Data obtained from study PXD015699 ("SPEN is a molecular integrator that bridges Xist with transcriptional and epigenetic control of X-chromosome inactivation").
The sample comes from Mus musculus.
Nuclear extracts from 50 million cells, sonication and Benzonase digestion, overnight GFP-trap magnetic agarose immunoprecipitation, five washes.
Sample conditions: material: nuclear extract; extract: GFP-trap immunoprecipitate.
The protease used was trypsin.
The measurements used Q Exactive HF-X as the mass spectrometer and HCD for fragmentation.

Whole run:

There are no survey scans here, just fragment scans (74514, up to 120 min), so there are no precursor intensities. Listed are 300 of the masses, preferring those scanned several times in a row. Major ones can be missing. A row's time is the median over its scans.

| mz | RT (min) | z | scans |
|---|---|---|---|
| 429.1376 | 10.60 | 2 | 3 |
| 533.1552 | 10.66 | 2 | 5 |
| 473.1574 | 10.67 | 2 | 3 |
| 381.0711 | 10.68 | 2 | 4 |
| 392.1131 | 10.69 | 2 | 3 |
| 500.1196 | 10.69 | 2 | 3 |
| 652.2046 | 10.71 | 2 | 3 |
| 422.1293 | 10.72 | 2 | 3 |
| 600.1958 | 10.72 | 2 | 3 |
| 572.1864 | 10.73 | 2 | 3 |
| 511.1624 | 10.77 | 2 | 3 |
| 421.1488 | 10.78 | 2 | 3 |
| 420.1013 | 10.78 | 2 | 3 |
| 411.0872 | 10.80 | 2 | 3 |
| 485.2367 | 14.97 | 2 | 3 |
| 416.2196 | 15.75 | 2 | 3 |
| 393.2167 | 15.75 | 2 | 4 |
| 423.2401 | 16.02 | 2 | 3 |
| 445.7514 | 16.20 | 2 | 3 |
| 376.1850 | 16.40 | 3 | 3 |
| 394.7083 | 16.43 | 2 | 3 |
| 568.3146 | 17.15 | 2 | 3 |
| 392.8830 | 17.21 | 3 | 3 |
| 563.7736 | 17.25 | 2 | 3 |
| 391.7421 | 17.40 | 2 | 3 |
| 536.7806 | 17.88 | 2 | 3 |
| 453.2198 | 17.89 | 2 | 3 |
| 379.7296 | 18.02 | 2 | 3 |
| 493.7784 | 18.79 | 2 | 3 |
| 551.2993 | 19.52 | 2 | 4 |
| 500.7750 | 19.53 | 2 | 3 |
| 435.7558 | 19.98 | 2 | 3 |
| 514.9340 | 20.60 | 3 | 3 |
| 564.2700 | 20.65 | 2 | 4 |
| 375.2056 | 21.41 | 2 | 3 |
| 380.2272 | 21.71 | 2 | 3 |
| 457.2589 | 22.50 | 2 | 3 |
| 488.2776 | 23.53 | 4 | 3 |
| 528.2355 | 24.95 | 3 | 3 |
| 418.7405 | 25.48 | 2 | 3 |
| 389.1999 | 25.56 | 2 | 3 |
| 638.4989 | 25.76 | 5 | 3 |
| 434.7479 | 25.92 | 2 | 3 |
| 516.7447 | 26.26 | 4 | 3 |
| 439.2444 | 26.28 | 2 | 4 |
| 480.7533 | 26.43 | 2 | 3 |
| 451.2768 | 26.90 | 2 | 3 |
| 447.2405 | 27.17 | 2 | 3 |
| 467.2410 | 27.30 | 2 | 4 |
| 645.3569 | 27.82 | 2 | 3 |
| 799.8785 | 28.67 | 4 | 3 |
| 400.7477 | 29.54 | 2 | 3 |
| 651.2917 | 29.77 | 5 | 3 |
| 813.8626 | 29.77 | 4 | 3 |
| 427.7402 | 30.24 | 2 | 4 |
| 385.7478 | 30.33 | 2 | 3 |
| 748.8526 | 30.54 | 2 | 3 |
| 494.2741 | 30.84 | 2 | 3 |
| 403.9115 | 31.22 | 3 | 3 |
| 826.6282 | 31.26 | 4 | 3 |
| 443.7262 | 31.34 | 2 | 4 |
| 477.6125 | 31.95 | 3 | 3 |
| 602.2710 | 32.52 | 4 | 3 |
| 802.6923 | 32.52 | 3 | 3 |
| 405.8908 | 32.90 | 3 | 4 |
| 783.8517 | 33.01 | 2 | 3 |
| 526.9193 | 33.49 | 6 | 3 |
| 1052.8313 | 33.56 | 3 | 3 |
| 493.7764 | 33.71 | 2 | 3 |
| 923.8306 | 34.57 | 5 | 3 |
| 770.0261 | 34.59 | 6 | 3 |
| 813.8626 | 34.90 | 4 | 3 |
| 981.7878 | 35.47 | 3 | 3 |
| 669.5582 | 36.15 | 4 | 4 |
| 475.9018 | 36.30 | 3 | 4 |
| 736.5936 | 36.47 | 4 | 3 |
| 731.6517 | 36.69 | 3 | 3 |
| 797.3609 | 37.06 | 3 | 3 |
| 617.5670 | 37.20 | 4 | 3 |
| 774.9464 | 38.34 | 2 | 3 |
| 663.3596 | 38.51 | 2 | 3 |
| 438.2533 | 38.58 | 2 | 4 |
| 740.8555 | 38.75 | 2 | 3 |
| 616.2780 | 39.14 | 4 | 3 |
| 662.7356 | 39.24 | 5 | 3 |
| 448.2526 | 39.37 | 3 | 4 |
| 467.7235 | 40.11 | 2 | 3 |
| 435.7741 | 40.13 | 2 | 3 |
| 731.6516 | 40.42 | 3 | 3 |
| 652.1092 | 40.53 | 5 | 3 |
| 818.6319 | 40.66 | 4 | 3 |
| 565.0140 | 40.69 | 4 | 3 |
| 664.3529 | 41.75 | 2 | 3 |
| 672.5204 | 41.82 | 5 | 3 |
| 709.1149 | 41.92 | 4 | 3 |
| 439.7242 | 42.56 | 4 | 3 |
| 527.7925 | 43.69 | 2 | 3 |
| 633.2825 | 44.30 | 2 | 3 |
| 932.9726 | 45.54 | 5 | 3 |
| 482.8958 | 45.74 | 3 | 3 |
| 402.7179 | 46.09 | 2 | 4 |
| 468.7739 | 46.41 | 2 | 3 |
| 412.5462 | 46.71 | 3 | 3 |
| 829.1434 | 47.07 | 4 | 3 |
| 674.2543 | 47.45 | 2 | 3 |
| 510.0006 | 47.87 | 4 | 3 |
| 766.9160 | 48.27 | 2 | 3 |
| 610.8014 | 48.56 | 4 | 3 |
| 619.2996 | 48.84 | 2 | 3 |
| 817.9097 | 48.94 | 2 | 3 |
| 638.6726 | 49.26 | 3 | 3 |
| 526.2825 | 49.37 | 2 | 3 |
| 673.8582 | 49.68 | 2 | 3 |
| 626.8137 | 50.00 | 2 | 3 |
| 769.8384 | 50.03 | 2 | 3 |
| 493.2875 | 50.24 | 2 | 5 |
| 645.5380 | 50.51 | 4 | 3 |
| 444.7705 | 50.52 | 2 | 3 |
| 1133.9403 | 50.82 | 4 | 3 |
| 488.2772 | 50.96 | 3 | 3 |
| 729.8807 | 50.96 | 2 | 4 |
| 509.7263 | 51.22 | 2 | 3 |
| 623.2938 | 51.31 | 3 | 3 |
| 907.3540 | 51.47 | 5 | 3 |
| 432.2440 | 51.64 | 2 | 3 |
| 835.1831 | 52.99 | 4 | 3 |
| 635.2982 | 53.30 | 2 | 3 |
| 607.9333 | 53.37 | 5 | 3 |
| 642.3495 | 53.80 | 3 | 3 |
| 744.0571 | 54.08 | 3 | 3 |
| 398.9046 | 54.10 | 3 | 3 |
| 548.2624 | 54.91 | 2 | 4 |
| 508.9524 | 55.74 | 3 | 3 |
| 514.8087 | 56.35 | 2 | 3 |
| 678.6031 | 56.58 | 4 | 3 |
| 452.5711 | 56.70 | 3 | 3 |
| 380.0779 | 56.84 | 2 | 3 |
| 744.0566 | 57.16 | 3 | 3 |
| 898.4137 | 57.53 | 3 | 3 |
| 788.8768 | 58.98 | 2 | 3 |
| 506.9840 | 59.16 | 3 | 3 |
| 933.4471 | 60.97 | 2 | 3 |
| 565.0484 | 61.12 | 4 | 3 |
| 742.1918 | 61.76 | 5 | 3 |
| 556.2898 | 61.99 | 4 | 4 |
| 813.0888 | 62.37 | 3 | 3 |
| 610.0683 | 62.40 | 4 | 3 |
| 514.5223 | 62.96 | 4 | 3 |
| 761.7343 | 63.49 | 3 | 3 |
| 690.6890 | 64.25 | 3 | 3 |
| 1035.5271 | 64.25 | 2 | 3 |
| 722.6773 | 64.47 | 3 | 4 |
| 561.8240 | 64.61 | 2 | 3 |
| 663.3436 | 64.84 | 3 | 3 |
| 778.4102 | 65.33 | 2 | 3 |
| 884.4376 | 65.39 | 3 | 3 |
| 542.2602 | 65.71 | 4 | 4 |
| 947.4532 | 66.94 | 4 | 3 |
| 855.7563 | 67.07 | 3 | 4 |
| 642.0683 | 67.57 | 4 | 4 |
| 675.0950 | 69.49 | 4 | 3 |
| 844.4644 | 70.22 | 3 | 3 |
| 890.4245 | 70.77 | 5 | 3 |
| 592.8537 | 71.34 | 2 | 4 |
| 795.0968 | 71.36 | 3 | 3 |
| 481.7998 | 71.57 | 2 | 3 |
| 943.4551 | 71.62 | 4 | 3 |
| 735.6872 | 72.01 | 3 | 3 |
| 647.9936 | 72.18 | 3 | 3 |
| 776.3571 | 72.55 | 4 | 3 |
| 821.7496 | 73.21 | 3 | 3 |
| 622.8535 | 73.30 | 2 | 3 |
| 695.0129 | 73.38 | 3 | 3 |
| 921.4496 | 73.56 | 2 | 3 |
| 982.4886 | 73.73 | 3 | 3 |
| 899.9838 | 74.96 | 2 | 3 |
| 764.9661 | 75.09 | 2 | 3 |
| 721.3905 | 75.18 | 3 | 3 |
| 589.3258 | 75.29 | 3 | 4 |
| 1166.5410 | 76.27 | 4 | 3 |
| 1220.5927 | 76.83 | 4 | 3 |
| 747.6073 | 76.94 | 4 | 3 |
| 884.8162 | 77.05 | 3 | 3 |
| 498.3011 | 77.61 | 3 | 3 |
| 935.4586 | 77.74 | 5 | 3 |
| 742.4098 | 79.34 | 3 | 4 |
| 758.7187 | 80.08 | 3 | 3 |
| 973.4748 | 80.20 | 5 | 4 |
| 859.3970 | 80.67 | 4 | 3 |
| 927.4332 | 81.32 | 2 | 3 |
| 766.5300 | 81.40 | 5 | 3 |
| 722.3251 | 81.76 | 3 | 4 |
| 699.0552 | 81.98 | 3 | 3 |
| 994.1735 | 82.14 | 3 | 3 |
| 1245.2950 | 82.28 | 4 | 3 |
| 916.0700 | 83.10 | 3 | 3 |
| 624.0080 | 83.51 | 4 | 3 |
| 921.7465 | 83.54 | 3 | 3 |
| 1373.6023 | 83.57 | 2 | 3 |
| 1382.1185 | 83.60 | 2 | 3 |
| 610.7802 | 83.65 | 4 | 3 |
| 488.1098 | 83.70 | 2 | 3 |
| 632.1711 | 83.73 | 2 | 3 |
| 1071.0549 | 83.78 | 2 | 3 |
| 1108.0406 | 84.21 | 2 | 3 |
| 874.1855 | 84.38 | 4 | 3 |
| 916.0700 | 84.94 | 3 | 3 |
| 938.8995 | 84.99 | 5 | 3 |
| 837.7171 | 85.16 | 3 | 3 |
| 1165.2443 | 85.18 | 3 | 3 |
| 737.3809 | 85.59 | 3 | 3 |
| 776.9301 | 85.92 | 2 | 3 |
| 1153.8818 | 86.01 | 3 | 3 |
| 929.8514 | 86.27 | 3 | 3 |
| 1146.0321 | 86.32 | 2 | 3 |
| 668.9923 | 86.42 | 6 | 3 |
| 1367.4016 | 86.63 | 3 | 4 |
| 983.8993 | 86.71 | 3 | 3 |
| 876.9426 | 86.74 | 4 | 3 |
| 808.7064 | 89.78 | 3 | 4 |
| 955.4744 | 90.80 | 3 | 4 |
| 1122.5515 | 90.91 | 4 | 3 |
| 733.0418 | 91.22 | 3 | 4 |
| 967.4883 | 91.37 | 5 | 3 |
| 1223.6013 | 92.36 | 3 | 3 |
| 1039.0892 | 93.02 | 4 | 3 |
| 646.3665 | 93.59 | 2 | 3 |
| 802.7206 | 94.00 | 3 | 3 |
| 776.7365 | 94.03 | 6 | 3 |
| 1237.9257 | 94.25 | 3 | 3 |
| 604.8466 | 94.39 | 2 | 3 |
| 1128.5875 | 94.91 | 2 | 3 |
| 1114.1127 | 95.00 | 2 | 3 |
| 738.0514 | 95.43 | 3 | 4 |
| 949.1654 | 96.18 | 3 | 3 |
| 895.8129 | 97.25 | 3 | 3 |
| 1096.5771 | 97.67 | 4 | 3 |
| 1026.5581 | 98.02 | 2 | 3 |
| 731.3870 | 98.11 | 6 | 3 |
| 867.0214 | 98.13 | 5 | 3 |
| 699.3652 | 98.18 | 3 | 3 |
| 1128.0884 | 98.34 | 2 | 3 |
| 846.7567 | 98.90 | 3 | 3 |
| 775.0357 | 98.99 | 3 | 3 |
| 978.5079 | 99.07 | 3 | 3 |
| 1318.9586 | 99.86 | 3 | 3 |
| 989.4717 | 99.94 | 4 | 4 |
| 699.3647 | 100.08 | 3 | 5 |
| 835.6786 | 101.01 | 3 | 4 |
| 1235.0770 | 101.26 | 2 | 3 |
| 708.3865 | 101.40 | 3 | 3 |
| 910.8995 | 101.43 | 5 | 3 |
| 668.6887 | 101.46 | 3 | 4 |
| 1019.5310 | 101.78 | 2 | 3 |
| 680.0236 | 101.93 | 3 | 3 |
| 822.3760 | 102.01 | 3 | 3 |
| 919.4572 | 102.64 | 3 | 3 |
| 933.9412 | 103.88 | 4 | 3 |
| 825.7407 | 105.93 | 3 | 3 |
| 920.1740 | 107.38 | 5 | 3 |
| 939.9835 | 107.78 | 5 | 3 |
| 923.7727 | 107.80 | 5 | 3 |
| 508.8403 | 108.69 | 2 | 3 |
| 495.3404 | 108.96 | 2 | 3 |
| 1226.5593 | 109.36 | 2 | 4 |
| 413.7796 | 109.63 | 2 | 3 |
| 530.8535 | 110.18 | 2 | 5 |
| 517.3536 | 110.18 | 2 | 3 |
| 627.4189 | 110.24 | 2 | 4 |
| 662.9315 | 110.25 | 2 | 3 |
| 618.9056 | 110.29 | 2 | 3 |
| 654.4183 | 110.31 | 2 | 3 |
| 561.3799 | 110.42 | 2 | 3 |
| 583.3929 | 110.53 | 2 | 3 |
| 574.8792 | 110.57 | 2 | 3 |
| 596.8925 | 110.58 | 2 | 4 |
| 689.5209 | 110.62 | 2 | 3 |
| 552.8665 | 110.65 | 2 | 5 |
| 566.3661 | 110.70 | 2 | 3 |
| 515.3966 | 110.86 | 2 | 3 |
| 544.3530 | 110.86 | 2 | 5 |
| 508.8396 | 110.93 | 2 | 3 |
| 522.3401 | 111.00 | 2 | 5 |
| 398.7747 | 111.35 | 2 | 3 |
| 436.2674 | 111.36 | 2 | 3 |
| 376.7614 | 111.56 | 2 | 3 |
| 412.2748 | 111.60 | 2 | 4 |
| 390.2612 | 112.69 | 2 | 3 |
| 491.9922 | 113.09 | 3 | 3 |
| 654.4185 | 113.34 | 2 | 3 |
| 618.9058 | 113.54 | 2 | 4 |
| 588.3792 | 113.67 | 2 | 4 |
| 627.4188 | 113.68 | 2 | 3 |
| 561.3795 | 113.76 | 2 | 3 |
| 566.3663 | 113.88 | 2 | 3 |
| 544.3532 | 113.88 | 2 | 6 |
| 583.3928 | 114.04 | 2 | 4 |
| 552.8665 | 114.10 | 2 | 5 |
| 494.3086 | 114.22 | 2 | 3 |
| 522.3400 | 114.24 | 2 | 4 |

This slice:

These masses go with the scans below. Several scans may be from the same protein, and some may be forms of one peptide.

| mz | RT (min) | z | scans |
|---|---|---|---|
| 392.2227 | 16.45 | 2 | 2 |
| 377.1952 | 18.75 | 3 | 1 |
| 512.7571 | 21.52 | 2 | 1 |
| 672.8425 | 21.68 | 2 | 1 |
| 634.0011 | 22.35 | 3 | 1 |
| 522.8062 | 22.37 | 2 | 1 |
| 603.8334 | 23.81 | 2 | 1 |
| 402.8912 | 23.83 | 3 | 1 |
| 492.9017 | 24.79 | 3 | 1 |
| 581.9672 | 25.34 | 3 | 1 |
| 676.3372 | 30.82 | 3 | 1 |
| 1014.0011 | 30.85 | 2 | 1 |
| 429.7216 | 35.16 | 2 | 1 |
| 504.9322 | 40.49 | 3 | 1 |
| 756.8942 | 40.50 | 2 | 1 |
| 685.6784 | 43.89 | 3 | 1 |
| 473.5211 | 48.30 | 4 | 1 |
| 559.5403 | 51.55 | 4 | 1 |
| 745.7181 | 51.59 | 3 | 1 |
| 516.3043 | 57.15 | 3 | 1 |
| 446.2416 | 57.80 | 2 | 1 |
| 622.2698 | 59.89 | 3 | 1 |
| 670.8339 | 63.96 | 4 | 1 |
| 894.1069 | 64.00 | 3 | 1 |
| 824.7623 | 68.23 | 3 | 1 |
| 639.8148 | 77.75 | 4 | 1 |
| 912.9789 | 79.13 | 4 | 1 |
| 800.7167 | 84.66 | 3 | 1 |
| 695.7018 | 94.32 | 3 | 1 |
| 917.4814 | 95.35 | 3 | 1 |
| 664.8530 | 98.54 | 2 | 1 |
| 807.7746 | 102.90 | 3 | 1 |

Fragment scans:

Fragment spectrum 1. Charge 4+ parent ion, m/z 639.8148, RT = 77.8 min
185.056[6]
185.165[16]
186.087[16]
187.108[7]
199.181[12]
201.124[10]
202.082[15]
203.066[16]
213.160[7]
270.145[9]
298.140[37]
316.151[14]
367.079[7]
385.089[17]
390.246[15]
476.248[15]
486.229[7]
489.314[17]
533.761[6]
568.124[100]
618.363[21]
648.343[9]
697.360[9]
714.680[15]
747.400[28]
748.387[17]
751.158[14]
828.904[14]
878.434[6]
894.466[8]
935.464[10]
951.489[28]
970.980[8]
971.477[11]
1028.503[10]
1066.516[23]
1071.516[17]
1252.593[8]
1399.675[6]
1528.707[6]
Peak annotations:
  390.246 y3 +SKR
  489.314 y4 +V
  618.363 y5 +E
  747.400 y6 +E
  894.466 y7 +F
  951.489 y8 +G
  476.248 y8++
  1066.516 y9 +D
  533.761 y9++
  1252.593 y10 +W
  1399.675 y11 +F
  1528.707 y12 +E
  828.904 y13++ +K
  878.434 y14++ +V
  935.464 y15++ +N
  970.980 y16++ +A
  1071.516 y18++ +SN
  714.680 y18+++
  203.066 b2 +DS
  316.151 b3 +I
  185.056 b2-H2O
  298.140 b3-H2O
  185.165 internal IV-CO
  186.087 internal NA
  187.108 internal VS
  201.124 internal SI
  202.082 internal SN
  213.160 internal IV
  971.477 y16++ iso1
Assignment: DSIVSNANVKEFWDGFEEVSKR
Est. probability: 0.99
From: Probable JmjC domain-containing histone demethylation protein 2C (Jmjd1c, Q69ZK6)

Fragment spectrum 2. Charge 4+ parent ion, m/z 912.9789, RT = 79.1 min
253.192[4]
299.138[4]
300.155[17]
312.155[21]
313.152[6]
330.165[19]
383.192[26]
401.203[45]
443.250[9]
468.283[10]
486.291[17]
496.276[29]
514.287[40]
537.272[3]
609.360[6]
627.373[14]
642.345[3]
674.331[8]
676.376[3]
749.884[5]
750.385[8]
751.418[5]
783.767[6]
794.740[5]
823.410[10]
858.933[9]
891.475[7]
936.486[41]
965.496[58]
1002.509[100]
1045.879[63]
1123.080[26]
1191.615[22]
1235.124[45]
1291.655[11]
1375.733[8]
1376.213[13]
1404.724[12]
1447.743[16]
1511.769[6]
Peak annotations:
  674.331 y12++
  823.410 y15++ +AQV
  858.933 y16++ +A
  1123.080 y21++
  1191.615 y22++ +H
  794.740 y22+++
  1235.124 y23++ +S
  1291.655 y24++ +L
  936.486 y27+++ +GPA
  1447.743 y28++ +S
  965.496 y28+++
  1511.769 y29++ +Q
  1045.879 y30+++ +I
  300.155 b3 +ALD
  401.203 b4 +T
  514.287 b5 +L
  627.373 b6 +I
  383.192 b4-H2O
  496.276 b5-H2O
  609.360 b6-H2O
  486.291 a5
  312.155 internal LDT-H2O
  313.152 internal SGPA
  330.165 internal LDT
  443.250 internal LDTL
Assignment: ALDTLIQSGPALSHLVSQTAAQVGRPQAPMGSYQR
Est. probability: 0.90
From: Nuclear receptor coactivator 5 (Ncoa5, Q91W39)

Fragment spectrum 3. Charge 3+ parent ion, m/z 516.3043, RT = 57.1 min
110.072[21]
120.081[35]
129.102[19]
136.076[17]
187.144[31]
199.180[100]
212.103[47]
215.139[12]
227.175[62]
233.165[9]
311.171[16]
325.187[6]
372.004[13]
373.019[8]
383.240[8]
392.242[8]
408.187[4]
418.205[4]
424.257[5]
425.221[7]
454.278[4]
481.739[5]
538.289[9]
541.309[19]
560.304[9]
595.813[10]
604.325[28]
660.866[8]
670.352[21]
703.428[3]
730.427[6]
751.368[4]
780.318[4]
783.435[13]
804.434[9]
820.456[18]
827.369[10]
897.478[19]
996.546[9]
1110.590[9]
Peak annotations:
  383.240 y3 +HVK
  454.278 y4 +A
  541.309 y5 +S
  670.352 y6 +E
  783.435 y7 +L
  897.478 y8 +N
  996.546 y9 +V
  1110.590 y10 +N
  604.325 y11++ +P
  660.866 y12++ +L
  227.175 b2 +II
  129.102 y1-H2O
  595.813 y11-NH3++
  199.180 a2
  212.103 internal PN
  311.171 internal PNV
  325.187 internal LPN
  424.257 internal LPNV
  110.072 imm(H)
Assignment: IILPNVNLESAHVK
Est. probability: 0.99
From: Probable JmjC domain-containing histone demethylation protein 2C (Jmjd1c, Q69ZK6)

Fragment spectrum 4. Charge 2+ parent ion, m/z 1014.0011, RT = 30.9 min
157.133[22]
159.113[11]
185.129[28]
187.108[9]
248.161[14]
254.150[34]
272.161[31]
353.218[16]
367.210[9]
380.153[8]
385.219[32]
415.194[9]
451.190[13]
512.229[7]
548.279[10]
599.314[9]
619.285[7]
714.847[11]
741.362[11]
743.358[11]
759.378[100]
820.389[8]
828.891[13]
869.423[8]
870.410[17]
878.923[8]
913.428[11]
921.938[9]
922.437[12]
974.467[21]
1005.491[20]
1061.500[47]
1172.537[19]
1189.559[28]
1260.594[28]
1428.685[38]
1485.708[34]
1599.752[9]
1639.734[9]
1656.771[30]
Peak annotations:
  248.161 y2 +TK
  385.219 y3 +H
  548.279 y4 +Y
  759.378 y6 +PN
  974.467 y8 +SQ
  1061.500 y9 +S
  1189.559 y10 +Q
  1260.594 y11 +A
  1428.685 y13 +PA
  714.847 y13++
  1485.708 y14 +G
  743.358 y14++
  1599.752 y15 +N
  1656.771 y16 +G
  828.891 y16++
  921.938 y18++ +SV
  185.129 b2 +AI
  272.161 b3 +S
  599.314 b7
  367.210 y3-H2O
  741.362 y6-H2O
  869.423 y7-H2O
  870.410 y7-NH3
  1172.537 y10-NH3
  1639.734 y16-NH3
  913.428 y18-NH3++
  254.150 b3-H2O
  353.218 b4-H2O
  157.133 a2
  1005.491 precursor-NH3++
  159.113 internal SV-CO
  187.108 internal SV
  922.437 y18++ iso1
Assignment: AISVGNGPAAQSSQPNYHTK
Est. probability: 0.99
From: Probable JmjC domain-containing histone demethylation protein 2C (Jmjd1c, Q69ZK6)

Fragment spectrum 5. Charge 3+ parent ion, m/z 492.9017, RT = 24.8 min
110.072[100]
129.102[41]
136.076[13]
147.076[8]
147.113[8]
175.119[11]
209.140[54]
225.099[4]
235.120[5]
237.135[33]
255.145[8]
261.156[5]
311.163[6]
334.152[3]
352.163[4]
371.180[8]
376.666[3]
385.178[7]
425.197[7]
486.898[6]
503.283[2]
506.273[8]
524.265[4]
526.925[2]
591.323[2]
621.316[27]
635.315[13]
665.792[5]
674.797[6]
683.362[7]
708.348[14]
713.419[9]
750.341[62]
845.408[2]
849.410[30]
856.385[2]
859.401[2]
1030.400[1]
Peak annotations:
  175.119 y1 +R
  425.197 y3 +FC
  524.265 y4 +V
  621.316 y5 +P
  311.163 y5++
  708.348 y6 +S
  845.408 y7 +H
  674.797 y12++
  385.178 b7++
  856.385 b8 +S
  665.792 y12-H2O++
  376.666 b7-NH3++
  486.898 precursor-H2O+++
  110.072 imm(H)
Assignment: KGEESTHSPVFCR
Est. probability: 0.99
From: Probable JmjC domain-containing histone demethylation protein 2C (Jmjd1c, Q69ZK6)
Probably mixed in: HVDEFSPR (2+), giving b2 237.135, b3 352.163, y4 506.273, y5 635.315, y6 750.341, y7 849.410

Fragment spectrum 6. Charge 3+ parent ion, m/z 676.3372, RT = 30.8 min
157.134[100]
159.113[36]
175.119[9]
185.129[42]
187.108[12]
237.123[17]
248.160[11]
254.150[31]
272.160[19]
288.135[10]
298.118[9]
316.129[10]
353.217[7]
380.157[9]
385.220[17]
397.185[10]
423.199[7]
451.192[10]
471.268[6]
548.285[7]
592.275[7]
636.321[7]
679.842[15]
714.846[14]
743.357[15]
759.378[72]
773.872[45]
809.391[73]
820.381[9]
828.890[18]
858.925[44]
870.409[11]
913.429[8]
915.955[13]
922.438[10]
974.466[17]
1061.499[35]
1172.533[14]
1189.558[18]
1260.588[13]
Same neutral mass as scan 4, at another charge and at about the same time. The peaks in common include scan 4's y6, y8, y9, y10, y11, y13++, y14++ and y16++.
Peak annotations:
  248.160 y2 +TK
  385.220 y3 +H
  548.285 y4 +Y
  759.378 y6 +PN
  974.466 y8 +SQ
  1061.499 y9 +S
  1189.558 y10 +Q
  1260.588 y11 +A
  714.846 y13++ +PA
  743.357 y14++ +G
  828.890 y16++ +GN
  185.129 b2 +AI
  272.160 b3 +S
  870.409 y7-NH3
  1172.533 y10-NH3
  820.381 y16-NH3++
  913.429 y18-NH3++
  254.150 b3-H2O
  353.217 b4-H2O
  157.134 a2
  159.113 internal SV-CO
  187.108 internal SV
Assignment: AISVGNGPAAQSSQPNYHTK
Est. probability: 0.99
From: Probable JmjC domain-containing histone demethylation protein 2C (Jmjd1c, Q69ZK6)

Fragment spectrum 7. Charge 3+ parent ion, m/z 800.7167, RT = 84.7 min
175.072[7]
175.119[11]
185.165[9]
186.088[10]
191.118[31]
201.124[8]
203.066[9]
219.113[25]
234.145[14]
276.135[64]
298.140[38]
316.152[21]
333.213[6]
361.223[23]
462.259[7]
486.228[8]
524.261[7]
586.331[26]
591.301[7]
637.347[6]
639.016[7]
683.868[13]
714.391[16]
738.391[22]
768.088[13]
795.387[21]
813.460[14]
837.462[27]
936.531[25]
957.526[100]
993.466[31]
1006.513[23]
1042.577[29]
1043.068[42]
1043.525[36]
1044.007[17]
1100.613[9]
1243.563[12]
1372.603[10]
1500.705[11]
Against scan 1, this peptide measures about 156.10 Da lighter. The peaks in common include that scan's b2 and b3. Shifted by that mass: that scan's y3 to 234.145 (y2 here), y4 to 333.213 (y3 here), y5 to 462.259 (y4 here), y6 to 591.301 (y5 here), y8 to 795.387 (y7 here).
Peak annotations:
  234.145 y2 +SK
  333.213 y3 +V
  462.259 y4 +E
  591.301 y5 +E
  795.387 y7 +GF
  1243.563 y10 +FWD
  1372.603 y11 +E
  1500.705 y12 +K
  993.466 y17++
  203.066 b2 +DS
  316.152 b3 +I
  298.140 b3-H2O
  175.072 a2
Assignment: DSIVSNANVKEFWDGFEEVSK
Est. probability: 0.99
From: Probable JmjC domain-containing histone demethylation protein 2C (Jmjd1c, Q69ZK6)

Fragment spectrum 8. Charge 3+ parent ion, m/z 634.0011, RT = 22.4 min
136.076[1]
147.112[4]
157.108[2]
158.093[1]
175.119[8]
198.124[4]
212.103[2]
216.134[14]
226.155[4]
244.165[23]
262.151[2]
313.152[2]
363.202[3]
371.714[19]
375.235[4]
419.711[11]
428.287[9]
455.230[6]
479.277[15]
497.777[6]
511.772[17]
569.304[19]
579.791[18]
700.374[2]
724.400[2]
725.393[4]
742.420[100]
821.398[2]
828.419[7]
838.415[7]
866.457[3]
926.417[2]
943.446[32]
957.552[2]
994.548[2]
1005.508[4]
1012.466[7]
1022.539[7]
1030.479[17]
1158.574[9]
Peak annotations:
  175.119 y1 +R
  262.151 y2 +S
  375.235 y3 +L
  742.420 y7
  371.714 y7++
  957.552 y9 +SK
  479.277 y9++
  828.419 b7
  943.446 b8 +D
  1030.479 b9 +S
  1158.574 b10 +K
  579.791 b10++
  157.108 y1-H2O
  158.093 y1-NH3
  725.393 y7-NH3
  363.202 y7-NH3++
  926.417 b8-NH3
  1012.466 b9-H2O
  198.124 internal SK-H2O
  212.103 internal PN
  216.134 internal SK
  226.155 internal KP
Assignment: RKGEVEEDSKPNGVLSR
Est. probability: 0.90
From: Probable JmjC domain-containing histone demethylation protein 2C (Jmjd1c, Q69ZK6)
Probably mixed in: RRSPPEDAIPK (2+), giving y1 147.112, y2 244.165, y4 428.287, b7 838.415, y8 866.457, b9 1022.539

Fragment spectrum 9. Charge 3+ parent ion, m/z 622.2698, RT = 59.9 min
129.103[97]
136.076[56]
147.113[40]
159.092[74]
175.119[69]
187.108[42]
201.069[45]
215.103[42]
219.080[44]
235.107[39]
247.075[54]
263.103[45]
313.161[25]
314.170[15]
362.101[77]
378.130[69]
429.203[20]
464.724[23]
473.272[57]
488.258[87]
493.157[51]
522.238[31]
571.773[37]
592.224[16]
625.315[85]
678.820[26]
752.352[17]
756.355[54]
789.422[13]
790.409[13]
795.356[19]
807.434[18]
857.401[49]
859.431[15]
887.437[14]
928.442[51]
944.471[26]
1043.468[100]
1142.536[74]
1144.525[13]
Peak annotations:
  175.119 y1 +R
  488.258 y5
  625.315 y6 +H
  313.161 y6++
  756.355 y7 +M
  857.401 y8 +T
  429.203 y8++
  928.442 y9 +A
  464.724 y9++
  1043.468 y10 +D
  522.238 y10++
  1142.536 y11 +V
  571.773 y11++
  678.820 y13++ +DV
  752.352 y14++ +F
  247.075 b2 +MD
  362.101 b3 +D
  219.080 a2
  187.108 internal DV-CO
  215.103 internal DV
  235.107 internal DF-CO
  263.103 internal DF
  314.170 internal DVV
  378.130 internal DDF
  493.157 internal DDFD
Assignment: MDDFDVVDATMHGNAAR
Est. probability: 0.99
From: Histone-lysine N-methyltransferase 2B (Kmt2b, O08550)

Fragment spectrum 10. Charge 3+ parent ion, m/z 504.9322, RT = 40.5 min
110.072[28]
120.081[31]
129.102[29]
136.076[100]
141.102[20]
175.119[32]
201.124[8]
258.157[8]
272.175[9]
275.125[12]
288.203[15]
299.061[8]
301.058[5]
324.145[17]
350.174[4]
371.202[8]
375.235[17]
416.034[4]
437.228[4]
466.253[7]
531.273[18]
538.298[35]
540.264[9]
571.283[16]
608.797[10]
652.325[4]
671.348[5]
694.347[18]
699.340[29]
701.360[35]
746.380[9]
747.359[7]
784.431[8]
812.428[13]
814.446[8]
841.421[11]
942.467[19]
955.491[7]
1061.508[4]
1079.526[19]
Peak annotations:
  175.119 y1 +R
  375.235 y3 +LS
  538.298 y4 +Y
  701.360 y5 +Y
  814.446 y6 +L
  258.157 b2 +TR
  571.283 b5 +PSE
  699.340 b6 +Q
  350.174 b6++
  812.428 b7 +L
  671.348 a6
  784.431 a7
  201.124 internal LS
  136.076 imm(Y)
Assignment: TRPSEQLYYLSR
Est. probability: 0.99
From: Double-stranded RNA-binding protein Staufen homolog 1 (Stau1, Q9Z108)

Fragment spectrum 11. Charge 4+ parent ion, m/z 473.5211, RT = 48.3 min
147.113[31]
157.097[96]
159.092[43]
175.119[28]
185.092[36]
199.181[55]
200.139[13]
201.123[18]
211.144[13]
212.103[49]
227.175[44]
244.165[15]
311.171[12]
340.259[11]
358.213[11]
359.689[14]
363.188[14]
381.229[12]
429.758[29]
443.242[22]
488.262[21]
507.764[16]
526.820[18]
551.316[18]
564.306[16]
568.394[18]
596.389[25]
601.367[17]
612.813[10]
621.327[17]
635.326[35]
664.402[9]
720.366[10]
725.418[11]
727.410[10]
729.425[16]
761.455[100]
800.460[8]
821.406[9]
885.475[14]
Relative to scan 3, the neutral mass is about 344.16 Da heavier. The peaks in common include that scan's b2. Moved by the same mass: that scan's y3 to 727.410 (y6 here), y5 to 885.475 (y8 here).
Peak annotations:
  147.113 y1 +K
  363.188 y3 +SE
  727.410 y6 +HVK
  885.475 y8 +SA
  443.242 y8++
  507.764 y9++ +E
  564.306 y10++ +L
  621.327 y11++ +N
  227.175 b2 +II
  340.259 b3 +L
  612.813 y11-NH3++
  199.181 a2
  311.171 internal PNV
Assignment: IILPNVNLESAHVKSEK
Est. probability: 0.99
From: Probable JmjC domain-containing histone demethylation protein 2C (Jmjd1c, Q69ZK6)

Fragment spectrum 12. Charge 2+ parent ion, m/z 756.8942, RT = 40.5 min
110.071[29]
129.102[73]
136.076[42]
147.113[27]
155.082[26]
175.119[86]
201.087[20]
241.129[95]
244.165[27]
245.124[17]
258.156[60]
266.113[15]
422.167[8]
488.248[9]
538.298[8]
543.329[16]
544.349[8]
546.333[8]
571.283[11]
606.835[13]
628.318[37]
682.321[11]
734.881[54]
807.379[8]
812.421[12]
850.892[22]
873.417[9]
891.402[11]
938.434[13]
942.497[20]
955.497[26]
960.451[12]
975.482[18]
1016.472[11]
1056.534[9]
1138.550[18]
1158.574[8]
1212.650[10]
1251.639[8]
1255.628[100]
The same neutral mass as scan 10, in a different charge state and at about the same time. Recurring here: scan 10's b2, b5, b7, y1 and y4.
Peak annotations:
  175.119 y1 +R
  538.298 y4 +YLS
  942.497 y7 +QLY
  1158.574 y9 +SE
  1255.628 y10 +P
  628.318 y10++
  258.156 b2 +TR
  571.283 b5 +PSE
  812.421 b7 +QL
  975.482 b8 +Y
  488.248 b8++
  1138.550 b9 +Y
  1251.639 b10 +L
  245.124 y2-NH3
  241.129 b2-NH3
  682.321 b6-NH3
  136.076 imm(Y)
Assignment: TRPSEQLYYLSR
Est. probability: 0.99
From: Double-stranded RNA-binding protein Staufen homolog 1 (Stau1, Q9Z108)

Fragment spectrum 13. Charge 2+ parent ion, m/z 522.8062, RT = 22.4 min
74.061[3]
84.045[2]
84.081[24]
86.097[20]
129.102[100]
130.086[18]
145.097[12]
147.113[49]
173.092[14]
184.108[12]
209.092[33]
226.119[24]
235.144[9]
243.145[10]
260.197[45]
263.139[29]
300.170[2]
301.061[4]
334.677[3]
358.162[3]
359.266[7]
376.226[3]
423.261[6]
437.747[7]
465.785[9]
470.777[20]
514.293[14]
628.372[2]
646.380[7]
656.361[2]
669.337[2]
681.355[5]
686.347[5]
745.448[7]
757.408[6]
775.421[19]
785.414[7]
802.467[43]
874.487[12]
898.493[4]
Peak annotations:
  147.113 y1 +K
  260.197 y2 +L
  359.266 y3 +V
  745.448 y7
  802.467 y8 +G
  465.785 y9++ +K
  243.145 b2 +NK
  300.170 b3 +G
  686.347 b7
  785.414 b8 +V
  898.493 b9 +L
  129.102 y1-H2O
  130.086 y1-NH3
  226.119 b2-NH3
  514.293 precursor-NH3++
  74.061 imm(T)
  84.045 imm(E-H2O)
  84.081 imm(K-NH3)
  86.097 imm(L/I)
Assignment: NKGGETVVLK
Est. probability: 0.99
From: Probable JmjC domain-containing histone demethylation protein 2C (Jmjd1c, Q69ZK6)

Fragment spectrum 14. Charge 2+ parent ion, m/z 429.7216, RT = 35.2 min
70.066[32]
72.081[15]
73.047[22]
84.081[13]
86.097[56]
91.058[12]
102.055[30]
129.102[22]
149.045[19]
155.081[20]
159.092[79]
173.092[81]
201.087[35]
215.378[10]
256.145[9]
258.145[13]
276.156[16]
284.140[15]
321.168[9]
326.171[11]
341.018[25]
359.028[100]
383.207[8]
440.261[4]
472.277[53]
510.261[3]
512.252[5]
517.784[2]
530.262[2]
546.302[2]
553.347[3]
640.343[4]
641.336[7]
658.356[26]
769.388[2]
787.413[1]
Peak annotations:
  276.156 y2 +EK
  472.277 y4 +PV
  658.356 y5 +W
  201.087 b2 +AE
  129.102 y1-H2O
  258.145 y2-H2O
  640.343 y5-H2O
  641.336 y5-NH3
  321.168 y5-NH3++
  769.388 y6-H2O
  173.092 a2
  256.145 internal WP-CO
  284.140 internal WP
  326.171 internal PVE
  383.207 internal WPV
  512.252 internal EWPV
  70.066 imm(P)
  72.081 imm(V)
  84.081 imm(K-NH3)
  102.055 imm(E)
  159.092 imm(W)
Assignment: AEWPVEK
Est. probability: 0.98
From: Probable JmjC domain-containing histone demethylation protein 2C (Jmjd1c, Q69ZK6)

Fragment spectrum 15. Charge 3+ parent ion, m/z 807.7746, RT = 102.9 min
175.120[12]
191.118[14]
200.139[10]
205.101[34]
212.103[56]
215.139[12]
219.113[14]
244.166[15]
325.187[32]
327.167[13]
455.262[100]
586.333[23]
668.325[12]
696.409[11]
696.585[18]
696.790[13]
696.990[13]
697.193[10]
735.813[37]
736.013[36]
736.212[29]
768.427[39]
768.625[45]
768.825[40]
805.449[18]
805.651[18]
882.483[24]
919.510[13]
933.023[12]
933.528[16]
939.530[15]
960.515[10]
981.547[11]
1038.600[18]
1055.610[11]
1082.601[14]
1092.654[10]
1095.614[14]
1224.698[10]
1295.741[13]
Peak annotations:
  455.262 y4
  939.530 y8
  1038.600 y9 +V
  1224.698 y11 +SV
  1295.741 y12 +A
  933.023 y17++
  696.409 y13-NH3++
  205.101 a2
  325.187 internal PNI
  668.325 internal PNILDD
  933.528 y17++ iso1
Assignment: TMPNILDDIIASVVENKIPPNK
Est. probability: 0.90
From: Probable JmjC domain-containing histone demethylation protein 2C (Jmjd1c, Q69ZK6)

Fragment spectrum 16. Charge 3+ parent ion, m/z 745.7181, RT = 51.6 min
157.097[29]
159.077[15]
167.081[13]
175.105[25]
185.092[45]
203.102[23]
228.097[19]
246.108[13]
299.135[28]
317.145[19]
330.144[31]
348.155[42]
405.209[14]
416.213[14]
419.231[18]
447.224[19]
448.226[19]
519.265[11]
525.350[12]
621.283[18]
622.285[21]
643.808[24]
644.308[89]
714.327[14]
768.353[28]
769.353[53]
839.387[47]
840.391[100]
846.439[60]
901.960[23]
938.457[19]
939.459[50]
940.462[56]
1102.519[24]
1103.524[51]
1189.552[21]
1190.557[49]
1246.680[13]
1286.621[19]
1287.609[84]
Peak annotations:
  525.350 y4
  1246.680 y11
  846.439 y16++
  159.077 b2 +TG
  246.108 b3 +S
  317.145 b4 +A
  416.213 b5 +V
  901.960 y17-NH3++
  228.097 b3-H2O
  299.135 b4-H2O
  768.353 b9-NH3
Assignment: TGSAVQPGSGFSGTTDFIHLKK
Est. probability: 0.90
From: Probable JmjC domain-containing histone demethylation protein 2C (Jmjd1c, Q69ZK6)

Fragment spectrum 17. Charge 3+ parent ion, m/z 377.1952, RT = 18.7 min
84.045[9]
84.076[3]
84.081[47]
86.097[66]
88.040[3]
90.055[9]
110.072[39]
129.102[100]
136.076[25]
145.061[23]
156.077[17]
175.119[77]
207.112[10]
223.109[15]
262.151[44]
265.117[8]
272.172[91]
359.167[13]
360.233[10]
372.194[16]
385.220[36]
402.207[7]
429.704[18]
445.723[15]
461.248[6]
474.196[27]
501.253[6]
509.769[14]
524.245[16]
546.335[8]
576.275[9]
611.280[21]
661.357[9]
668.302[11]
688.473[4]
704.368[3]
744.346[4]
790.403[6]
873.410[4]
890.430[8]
Peak annotations:
  175.119 y1 +R
  272.172 y2 +P
  359.167 b3 +DSR
  474.196 b4 +D
  372.194 b6++ +IR
  429.704 b7++ +D
  88.040 a1
  385.220 internal RDI
  86.097 imm(L/I)
Assignment: DSRDIRDPR
Est. probability: 0.98
From: Nuclear receptor coactivator 5 (Ncoa5, Q91W39)

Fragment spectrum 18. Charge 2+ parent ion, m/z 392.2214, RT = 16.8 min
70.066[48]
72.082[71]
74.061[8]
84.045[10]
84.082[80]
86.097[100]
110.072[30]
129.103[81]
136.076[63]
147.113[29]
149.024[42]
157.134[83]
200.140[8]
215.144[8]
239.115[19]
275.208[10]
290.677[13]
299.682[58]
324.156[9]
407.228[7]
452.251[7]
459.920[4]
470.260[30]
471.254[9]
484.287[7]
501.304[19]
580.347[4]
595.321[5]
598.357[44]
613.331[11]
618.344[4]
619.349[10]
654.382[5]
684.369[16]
Peak annotations:
  147.113 y1 +K
  484.287 y4 +LHS
  613.331 y5 +E
  684.369 y6 +A
  129.103 y1-H2O
  595.321 y5-H2O
  72.082 imm(V)
  84.045 imm(E-H2O)
  84.082 imm(K-NH3)
  86.097 imm(L/I)
  110.072 imm(H)
Assignment: VAELHSK
Est. probability: 0.85
Not ruled out: anything else, 0.15
From: Ribosome-binding protein 1 (Rrbp1, Q99PL5)

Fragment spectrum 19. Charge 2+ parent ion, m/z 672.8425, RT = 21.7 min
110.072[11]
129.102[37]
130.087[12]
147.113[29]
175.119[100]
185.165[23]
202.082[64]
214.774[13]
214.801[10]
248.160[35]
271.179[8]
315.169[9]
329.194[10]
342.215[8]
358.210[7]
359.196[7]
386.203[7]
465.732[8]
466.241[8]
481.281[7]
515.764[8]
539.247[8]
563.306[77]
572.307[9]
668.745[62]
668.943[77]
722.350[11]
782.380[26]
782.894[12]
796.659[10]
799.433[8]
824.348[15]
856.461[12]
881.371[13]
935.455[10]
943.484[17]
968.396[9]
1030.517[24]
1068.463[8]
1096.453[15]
Peak annotations:
  175.119 y1 +R
  329.194 y3 +GP
  563.306 y5 +PH
  799.433 y7 +HV
  856.461 y8 +G
  943.484 y9 +S
  1030.517 y10 +S
  515.764 y10++
  572.307 y11++ +I
  202.082 b2 +SN
  315.169 b3 +I
  782.380 b8
  110.072 imm(H)
Assignment: SNISSGHVPHGPR
Est. probability: 0.99
From: Double-stranded RNA-binding protein Staufen homolog 1 (Stau1, Q9Z108)

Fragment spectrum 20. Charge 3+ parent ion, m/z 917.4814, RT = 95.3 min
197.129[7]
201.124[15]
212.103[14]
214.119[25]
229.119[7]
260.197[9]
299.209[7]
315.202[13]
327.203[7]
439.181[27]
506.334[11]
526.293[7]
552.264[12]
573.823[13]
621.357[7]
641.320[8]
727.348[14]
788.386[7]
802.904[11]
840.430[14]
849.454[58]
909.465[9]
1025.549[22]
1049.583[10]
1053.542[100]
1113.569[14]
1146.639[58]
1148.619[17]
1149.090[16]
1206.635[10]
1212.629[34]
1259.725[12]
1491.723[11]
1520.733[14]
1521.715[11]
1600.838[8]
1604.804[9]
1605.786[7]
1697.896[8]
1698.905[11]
Peak annotations:
  260.197 y2 +LK
  506.334 y4 +FV
  621.357 y5 +D
  1049.583 y9
  1146.639 y10 +P
  573.823 y10++
  1259.725 y11 +L
  1600.838 y14 +PED
  1697.896 y15 +P
  849.454 y15++
  1212.629 y23++
  214.119 b3 +GGV
  327.203 b4 +L
  526.293 b7 +GAA
  1053.542 b12
  1491.723 b16
  1604.804 b17 +L
  802.904 b17++
  299.209 a4
  1025.549 a12
  201.124 internal DL-CO
  229.119 internal DL
  439.181 internal PPED
  552.264 internal PPEDL
  1698.905 y15 iso1
Assignment: GGVLGAAGDRAQPPEDLPSEIVDFVLK
Est. probability: 0.90
From: Histone-lysine N-methyltransferase 2B (Kmt2b, O08550)

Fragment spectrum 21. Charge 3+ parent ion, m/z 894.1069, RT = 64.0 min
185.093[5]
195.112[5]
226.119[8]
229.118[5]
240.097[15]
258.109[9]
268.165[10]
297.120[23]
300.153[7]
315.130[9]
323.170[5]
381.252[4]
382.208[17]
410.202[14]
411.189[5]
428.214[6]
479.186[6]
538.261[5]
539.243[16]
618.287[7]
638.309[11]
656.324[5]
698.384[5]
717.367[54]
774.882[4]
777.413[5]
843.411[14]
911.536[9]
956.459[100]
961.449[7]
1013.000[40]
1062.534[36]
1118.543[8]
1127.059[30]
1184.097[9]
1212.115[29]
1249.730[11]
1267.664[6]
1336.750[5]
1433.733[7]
Peak annotations:
  1433.733 y11
  717.367 y11++
  774.882 y12++ +D
  843.411 y13++ +H
  956.459 y15++ +PE
  1013.000 y16++ +L
  1062.534 y17++ +V
  1127.059 y18++ +E
  1212.115 y20++ +GL
  258.109 b2 +EQ
  315.130 b3 +G
  428.214 b4 +L
  656.324 b6 +EV
  1118.543 y18-NH3++
  240.097 b2-H2O
  297.120 b3-H2O
  410.202 b4-H2O
  411.189 b4-NH3
  539.243 b5-H2O
  638.309 b6-H2O
  229.118 internal EV
  300.153 internal GLE
  479.186 internal PEHD
Assignment: EQGLEVLPEHDPIRDQSWYVNR
Est. probability: 0.90
From: Probable JmjC domain-containing histone demethylation protein 2C (Jmjd1c, Q69ZK6)

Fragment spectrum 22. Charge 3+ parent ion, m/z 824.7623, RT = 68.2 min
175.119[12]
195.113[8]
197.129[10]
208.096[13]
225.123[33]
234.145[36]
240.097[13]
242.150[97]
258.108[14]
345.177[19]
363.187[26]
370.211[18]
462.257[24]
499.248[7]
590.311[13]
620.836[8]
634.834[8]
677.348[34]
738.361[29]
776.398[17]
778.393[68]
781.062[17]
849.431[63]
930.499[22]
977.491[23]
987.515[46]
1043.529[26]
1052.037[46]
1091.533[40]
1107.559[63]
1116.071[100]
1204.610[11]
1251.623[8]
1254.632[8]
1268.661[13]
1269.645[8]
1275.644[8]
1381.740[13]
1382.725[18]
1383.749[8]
Peak annotations:
  234.145 y2 +SK
  363.187 y3 +E
  462.257 y4 +V
  590.311 y5 +Q
  677.348 y6 +S
  778.393 y7 +T
  849.431 y8 +A
  977.491 y9 +Q
  1091.533 y10 +N
  1204.610 y11 +L
  1275.644 y12 +A
  930.499 y17++
  987.515 y18++ +N
  1052.037 y19++ +E
  1116.071 y20++ +Q
  242.150 b2 +LQ
  370.211 b3 +Q
  499.248 b4 +E
  1268.661 b11
  634.834 b11++
  1381.740 b12 +L
  345.177 y3-H2O
  1043.529 y19-NH3++
  1107.559 y20-NH3++
  225.123 b2-NH3
  1251.623 b11-NH3
  240.097 internal QE-H2O
  258.108 internal QE
Assignment: LQQENSILRDALNQATSQVESK
Est. probability: 0.99
From: Ribosome-binding protein 1 (Rrbp1, Q99PL5)

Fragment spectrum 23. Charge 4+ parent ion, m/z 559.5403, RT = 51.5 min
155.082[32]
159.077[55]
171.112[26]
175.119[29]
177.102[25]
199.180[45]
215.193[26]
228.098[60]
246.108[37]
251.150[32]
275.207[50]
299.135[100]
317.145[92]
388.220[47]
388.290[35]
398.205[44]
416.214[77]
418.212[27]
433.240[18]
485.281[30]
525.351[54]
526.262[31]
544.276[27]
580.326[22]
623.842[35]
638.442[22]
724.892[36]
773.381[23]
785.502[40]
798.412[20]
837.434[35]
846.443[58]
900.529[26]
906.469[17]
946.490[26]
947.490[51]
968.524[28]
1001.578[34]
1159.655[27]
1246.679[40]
Same neutral mass as scan 16, at another charge and at about the same time. Recurring here: scan 16's b2, b3, b4, b5, y4, y11 and y16++.
Peak annotations:
  275.207 y2 +KK
  388.290 y3 +L
  525.351 y4 +H
  638.442 y5 +I
  785.502 y6 +F
  900.529 y7 +D
  1001.578 y8 +T
  1159.655 y10 +GT
  580.326 y10++
  1246.679 y11 +S
  623.842 y11++
  846.443 y16++
  159.077 b2 +TG
  246.108 b3 +S
  317.145 b4 +A
  416.214 b5 +V
  544.276 b6 +Q
  837.434 y16-H2O++
  228.098 b3-H2O
  299.135 b4-H2O
  398.205 b5-H2O
  526.262 b6-H2O
  388.220 a5
  155.082 internal PG
  171.112 internal AV
  251.150 internal IH
Assignment: TGSAVQPGSGFSGTTDFIHLKK
Est. probability: 0.99
From: Probable JmjC domain-containing histone demethylation protein 2C (Jmjd1c, Q69ZK6)

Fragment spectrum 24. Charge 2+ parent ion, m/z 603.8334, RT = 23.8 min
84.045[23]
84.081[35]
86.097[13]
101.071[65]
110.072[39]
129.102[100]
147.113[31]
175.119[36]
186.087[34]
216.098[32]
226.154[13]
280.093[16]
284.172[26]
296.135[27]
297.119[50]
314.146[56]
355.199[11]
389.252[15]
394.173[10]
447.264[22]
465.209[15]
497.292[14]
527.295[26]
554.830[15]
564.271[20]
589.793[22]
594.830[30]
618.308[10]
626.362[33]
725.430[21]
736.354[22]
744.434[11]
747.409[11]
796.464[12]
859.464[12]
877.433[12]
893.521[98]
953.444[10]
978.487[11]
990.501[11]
Peak annotations:
  147.113 y1 +K
  284.172 y2 +H
  527.295 y5 +SGV
  626.362 y6 +V
  725.430 y7 +V
  796.464 y8 +A
  893.521 y9 +P
  447.264 y9++
  186.087 b2 +QG
  314.146 b3 +Q
  129.102 y1-H2O
  296.135 b3-H2O
  297.119 b3-NH3
  394.173 b4-NH3
  465.209 b5-NH3
  101.071 a1
  594.830 precursor-H2O++
  84.045 imm(Q-NH3)
  84.081 imm(K-NH3)
  110.072 imm(H)
Assignment: QGQPAVVSGVHK
Est. probability: 0.99
From: Probable JmjC domain-containing histone demethylation protein 2C (Jmjd1c, Q69ZK6)

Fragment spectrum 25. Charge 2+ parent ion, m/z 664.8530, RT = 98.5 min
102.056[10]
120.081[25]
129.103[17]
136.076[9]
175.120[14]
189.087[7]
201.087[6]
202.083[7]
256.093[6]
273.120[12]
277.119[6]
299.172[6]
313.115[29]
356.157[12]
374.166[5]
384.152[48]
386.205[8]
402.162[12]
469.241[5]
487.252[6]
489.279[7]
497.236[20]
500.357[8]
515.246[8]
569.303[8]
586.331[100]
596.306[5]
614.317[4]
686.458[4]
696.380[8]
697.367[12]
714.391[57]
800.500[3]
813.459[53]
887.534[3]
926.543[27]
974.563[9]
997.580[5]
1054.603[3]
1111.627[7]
Peak annotations: none
Assignment: unidentified
Some peaks fit a peptide that may have been co-isolated: FEAEILEAISSNSVVIIR (3+), giving y1 175.120, b2 277.119, y4 500.357, y6 686.458, y7 800.500, y8 887.534, y9 974.563

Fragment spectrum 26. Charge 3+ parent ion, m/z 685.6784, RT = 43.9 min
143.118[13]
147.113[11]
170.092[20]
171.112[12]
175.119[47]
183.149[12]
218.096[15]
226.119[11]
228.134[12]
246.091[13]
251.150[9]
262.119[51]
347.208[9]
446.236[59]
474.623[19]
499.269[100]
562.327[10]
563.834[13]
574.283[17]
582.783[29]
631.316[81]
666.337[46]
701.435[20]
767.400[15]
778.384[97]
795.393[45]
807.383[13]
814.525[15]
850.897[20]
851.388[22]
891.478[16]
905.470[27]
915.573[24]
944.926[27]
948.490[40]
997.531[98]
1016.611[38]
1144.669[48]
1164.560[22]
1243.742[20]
Peak annotations:
  175.119 y1 +R
  446.236 y4 +PSS
  631.316 y6 +GQ
  778.384 y7 +F
  948.490 y9 +GL
  666.337 y13++
  905.470 y18++
  246.091 b2 +NM
  795.393 b8
  1164.560 b12
  582.783 b12++
  218.096 a2
  767.400 a8
  143.118 internal GL-CO
  171.112 internal GL
  226.119 internal QP
Assignment: NMGPR(me)PGAPSQGLFGQPSSR
Est. probability: 0.35
Not ruled out: anything else, 0.65
From: Nuclear receptor coactivator 5 (Ncoa5, Q91W39), if the peptide is right

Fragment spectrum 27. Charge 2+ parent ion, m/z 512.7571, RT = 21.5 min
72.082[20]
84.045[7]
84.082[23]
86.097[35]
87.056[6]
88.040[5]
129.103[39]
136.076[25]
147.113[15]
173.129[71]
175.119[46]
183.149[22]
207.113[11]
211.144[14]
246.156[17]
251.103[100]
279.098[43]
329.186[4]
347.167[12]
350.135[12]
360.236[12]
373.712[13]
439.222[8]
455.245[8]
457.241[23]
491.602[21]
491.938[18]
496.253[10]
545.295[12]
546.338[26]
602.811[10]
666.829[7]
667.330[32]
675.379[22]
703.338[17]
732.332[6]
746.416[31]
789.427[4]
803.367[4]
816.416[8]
Peak annotations:
  147.113 y1 +K
  360.236 y3 +GR
  546.338 y5 +SV
  675.379 y6 +E
  746.416 y7 +A
  373.712 y7++
  455.245 y8++ +Y
  279.098 b2 +DY
  350.135 b3 +A
  129.103 y1-H2O
  329.186 y6-H2O++
  88.040 a1
  251.103 a2
  72.082 imm(V)
  84.045 imm(E-H2O)
  84.082 imm(K-NH3)
  136.076 imm(Y)
Assignment: DYAESVGRK
Est. probability: 0.99
From: Nuclear receptor coactivator 5 (Ncoa5, Q91W39)

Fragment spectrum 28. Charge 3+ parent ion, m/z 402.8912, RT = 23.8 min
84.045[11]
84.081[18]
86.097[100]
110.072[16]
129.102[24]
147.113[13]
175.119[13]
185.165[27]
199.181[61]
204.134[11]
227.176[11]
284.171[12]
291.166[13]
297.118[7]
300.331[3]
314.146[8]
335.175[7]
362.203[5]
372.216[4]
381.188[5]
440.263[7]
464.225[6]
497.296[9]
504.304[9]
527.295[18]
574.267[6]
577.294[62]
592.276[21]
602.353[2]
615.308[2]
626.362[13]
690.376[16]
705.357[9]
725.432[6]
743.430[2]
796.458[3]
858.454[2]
Same neutral mass as scan 24, at another charge and at about the same time. Shared peaks include scan 24's b3, y1, y2, y5, y6, y7 and y8.
Peak annotations:
  147.113 y1 +K
  284.171 y2 +H
  440.263 y4 +GV
  527.295 y5 +S
  626.362 y6 +V
  725.432 y7 +V
  796.458 y8 +A
  314.146 b3 +QGQ
  129.102 y1-H2O
  297.118 b3-NH3
  464.225 b5-H2O
  84.045 imm(Q-NH3)
  84.081 imm(K-NH3)
  110.072 imm(H)
Assignment: QGQPAVVSGVHK
Est. probability: 0.99
From: Probable JmjC domain-containing histone demethylation protein 2C (Jmjd1c, Q69ZK6)
Probably mixed in: LLGSAASGK (2+), giving y2 204.134, b2 227.176, y3 291.166, y4 362.203, y7 577.294, y8 690.376

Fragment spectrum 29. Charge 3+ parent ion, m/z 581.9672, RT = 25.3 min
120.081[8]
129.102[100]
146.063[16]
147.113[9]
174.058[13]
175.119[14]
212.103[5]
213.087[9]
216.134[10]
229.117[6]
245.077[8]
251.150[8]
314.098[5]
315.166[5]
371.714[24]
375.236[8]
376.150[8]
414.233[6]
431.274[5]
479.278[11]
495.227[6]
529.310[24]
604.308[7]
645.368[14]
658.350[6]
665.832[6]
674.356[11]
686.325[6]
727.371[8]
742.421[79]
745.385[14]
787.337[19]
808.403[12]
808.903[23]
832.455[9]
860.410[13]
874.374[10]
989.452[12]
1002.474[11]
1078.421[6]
Compared with scan 8, the neutral mass is about 156.10 Da lighter. Recurring here: that scan's y1, y3, y7, y7++ and y9++. Shifted by that mass: that scan's b9 to 874.374 (b8 here), b10 to 1002.474 (b9 here).
Peak annotations:
  175.119 y1 +R
  375.236 y3 +LS
  645.368 y6 +NGV
  742.421 y7 +P
  371.714 y7++
  479.278 y9++ +SK
  665.832 y12++ +EED
  808.403 y15++ +GEV
  315.166 b3 +KGE
  414.233 b4 +V
  874.374 b8
  1002.474 b9 +K
  808.903 y15++ iso1
Assignment: KGEVEEDSKPNGVLSR
Est. probability: 0.99
From: Probable JmjC domain-containing histone demethylation protein 2C (Jmjd1c, Q69ZK6)

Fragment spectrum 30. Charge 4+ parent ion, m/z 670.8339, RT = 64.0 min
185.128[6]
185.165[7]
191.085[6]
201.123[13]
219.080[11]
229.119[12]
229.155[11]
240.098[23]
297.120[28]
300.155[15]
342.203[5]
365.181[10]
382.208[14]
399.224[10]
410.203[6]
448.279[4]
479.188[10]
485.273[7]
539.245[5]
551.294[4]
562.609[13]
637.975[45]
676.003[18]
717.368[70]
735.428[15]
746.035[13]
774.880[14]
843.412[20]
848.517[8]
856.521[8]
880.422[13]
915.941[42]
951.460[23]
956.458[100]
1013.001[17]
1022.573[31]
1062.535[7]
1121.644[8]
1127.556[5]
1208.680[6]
The same neutral mass as scan 21, in a different charge state and at about the same time. Shared peaks include that scan's y11++, y12++, y13++, y15++, y16++ and y17++.
Peak annotations:
  551.294 y4
  717.368 y11++
  774.880 y12++ +D
  843.412 y13++ +H
  562.609 y13+++
  956.458 y15++ +PE
  637.975 y15+++
  1013.001 y16++ +L
  1062.535 y17++ +V
  240.098 b2-H2O
  297.120 b3-H2O
  410.203 b4-H2O
  539.245 b5-H2O
  201.123 internal EV-CO
  229.119 internal EV
  300.155 internal GLE
  342.203 internal LEV
  399.224 internal GLEV
  479.188 internal PEHD
Assignment: EQGLEVLPEHDPIRDQSWYVNR
Est. probability: 0.90
From: Probable JmjC domain-containing histone demethylation protein 2C (Jmjd1c, Q69ZK6)
Probably mixed in: MSVSSLSSITSLK (2+), giving b2 219.080, y4 448.279, y7 735.428, y10 1022.573, y11 1121.644, y12 1208.680

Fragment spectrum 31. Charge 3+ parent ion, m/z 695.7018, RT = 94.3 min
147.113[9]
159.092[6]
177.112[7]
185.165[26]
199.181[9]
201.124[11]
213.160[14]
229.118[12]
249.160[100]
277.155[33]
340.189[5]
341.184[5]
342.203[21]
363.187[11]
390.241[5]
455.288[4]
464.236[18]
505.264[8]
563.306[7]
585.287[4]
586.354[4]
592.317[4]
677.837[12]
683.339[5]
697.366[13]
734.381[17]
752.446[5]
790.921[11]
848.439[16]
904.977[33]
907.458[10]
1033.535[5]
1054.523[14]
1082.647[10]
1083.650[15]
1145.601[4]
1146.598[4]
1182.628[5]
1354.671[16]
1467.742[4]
Peak annotations:
  147.113 y1 +K
  363.187 y3 +SE
  464.236 y4 +T
  563.306 y5 +V
  907.458 y8 +CQL
  1054.523 y9 +F
  1182.628 y10 +K
  1354.671 y12 +GD
  677.837 y12++
  1467.742 y13 +I
  734.381 y13++
  790.921 y14++ +I
  848.439 y15++ +D
  904.977 y16++ +L
  277.155 b2 +YI
  390.241 b3 +L
  505.264 b4 +D
  249.160 a2
  185.165 internal LV-CO
  201.124 internal VT
  213.160 internal LV
  229.118 internal LD
  342.203 internal ILD
  455.288 internal ILDI
Assignment: YILDIIGDKFCQLVTSEK
Est. probability: 0.99
From: Probable JmjC domain-containing histone demethylation protein 2C (Jmjd1c, Q69ZK6)

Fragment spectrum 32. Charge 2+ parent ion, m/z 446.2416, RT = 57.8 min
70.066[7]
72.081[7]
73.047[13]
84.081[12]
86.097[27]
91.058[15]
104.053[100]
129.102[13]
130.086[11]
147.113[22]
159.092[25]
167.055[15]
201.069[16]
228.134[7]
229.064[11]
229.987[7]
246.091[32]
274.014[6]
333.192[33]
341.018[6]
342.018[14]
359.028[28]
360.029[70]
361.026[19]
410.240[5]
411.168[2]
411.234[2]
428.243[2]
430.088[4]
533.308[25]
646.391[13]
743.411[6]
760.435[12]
Peak annotations:
  147.113 y1 +K
  333.192 y2 +W
  533.308 y4 +SL
  646.391 y5 +I
  760.435 y6 +N
  246.091 b2 +MN
  129.102 y1-H2O
  130.086 y1-NH3
  743.411 y6-NH3
  229.064 b2-NH3
  228.134 internal NI
  84.081 imm(K-NH3)
  86.097 imm(L/I)
  104.053 imm(M)
  159.092 imm(W)
Assignment: MNISLWK
Est. probability: 0.99
From: Probable JmjC domain-containing histone demethylation protein 2C (Jmjd1c, Q69ZK6)

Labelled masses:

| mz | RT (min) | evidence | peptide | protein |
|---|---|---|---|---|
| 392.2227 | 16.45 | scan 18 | VAELHSK | Rrbp1 |
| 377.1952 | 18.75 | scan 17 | DSRDIRDPR | Ncoa5 |
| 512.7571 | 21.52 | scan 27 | DYAESVGRK | Ncoa5 |
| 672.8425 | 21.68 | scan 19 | SNISSGHVPHGPR | Stau1 |
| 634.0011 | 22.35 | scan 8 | RKGEVEEDSKPNGVLSR | Jmjd1c |
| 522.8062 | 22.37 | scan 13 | NKGGETVVLK | Jmjd1c |
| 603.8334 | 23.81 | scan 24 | QGQPAVVSGVHK | Jmjd1c |
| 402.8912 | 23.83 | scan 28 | QGQPAVVSGVHK | Jmjd1c |
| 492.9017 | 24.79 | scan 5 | KGEESTHSPVFCR | Jmjd1c |
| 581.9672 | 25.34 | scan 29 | KGEVEEDSKPNGVLSR | Jmjd1c |
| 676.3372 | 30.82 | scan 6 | AISVGNGPAAQSSQPNYHTK | Jmjd1c |
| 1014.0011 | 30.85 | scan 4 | AISVGNGPAAQSSQPNYHTK | Jmjd1c |
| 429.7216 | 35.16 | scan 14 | AEWPVEK | Jmjd1c |
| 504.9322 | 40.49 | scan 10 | TRPSEQLYYLSR | Stau1 |
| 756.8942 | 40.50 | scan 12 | TRPSEQLYYLSR | Stau1 |
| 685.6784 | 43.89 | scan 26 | NMGPR(me)PGAPSQGLFGQPSSR (only a guess) | Ncoa5, if the peptide is right |
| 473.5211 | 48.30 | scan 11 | IILPNVNLESAHVKSEK | Jmjd1c |
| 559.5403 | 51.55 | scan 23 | TGSAVQPGSGFSGTTDFIHLKK | Jmjd1c |
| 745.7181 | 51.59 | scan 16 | TGSAVQPGSGFSGTTDFIHLKK | Jmjd1c |
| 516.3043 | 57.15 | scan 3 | IILPNVNLESAHVK | Jmjd1c |
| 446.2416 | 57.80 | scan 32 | MNISLWK | Jmjd1c |
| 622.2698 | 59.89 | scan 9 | MDDFDVVDATMHGNAAR | Kmt2b |
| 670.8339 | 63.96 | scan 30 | EQGLEVLPEHDPIRDQSWYVNR | Jmjd1c |
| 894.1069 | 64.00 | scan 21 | EQGLEVLPEHDPIRDQSWYVNR | Jmjd1c |
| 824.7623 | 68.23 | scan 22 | LQQENSILRDALNQATSQVESK | Rrbp1 |
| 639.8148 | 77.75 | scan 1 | DSIVSNANVKEFWDGFEEVSKR | Jmjd1c |
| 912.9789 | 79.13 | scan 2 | ALDTLIQSGPALSHLVSQTAAQVGRPQAPMGSYQR | Ncoa5 |
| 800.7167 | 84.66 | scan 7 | DSIVSNANVKEFWDGFEEVSK | Jmjd1c |
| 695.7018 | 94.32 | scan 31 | YILDIIGDKFCQLVTSEK | Jmjd1c |
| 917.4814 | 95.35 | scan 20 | GGVLGAAGDRAQPPEDLPSEIVDFVLK | Kmt2b |
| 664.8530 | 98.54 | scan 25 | no label | - |
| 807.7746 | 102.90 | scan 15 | TMPNILDDIIASVVENKIPPNK | Jmjd1c |

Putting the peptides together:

- Scans 1, 3, 4, 5, 6, 7, 8, 11, 13, 14, 15, 16, 21, 23, 24, 28, 29, 30, 31 and 32: 16 peptides of Probable JmjC domain-containing histone demethylation protein 2C (Jmjd1c, Q69ZK6). These scans cover residues 1098-1104, 1164-1180, 1274-1295, 1341-1360, 1471-1487, 1552-1564, 1615-1632, 1914-1935, 1998-2009, 2011-2017, 2037-2058, 2061-2070 and 2222-2243 of its 2350 residues.
- Scans 2, 17 and 27: 3 peptides of Nuclear receptor coactivator 5 (Ncoa5, Q91W39). These scans cover residues 50-58, 211-219 and 543-577 of its 579 residues. Scan 26 may belong here too.
- Scans 9 and 20: 2 peptides of Histone-lysine N-methyltransferase 2B (Kmt2b, O08550). These scans cover residues 2089-2115 and 2631-2647 of its 2713 residues.
- Scans 10, 12 and 19: 2 peptides of Double-stranded RNA-binding protein Staufen homolog 1 (Stau1, Q9Z108). These scans cover residues 384-408 of its 487 residues.
- Scans 18 and 22: 2 peptides of Ribosome-binding protein 1 (Rrbp1, Q99PL5). These scans cover residues 1001-1022 and 1118-1124 of its 1605 residues.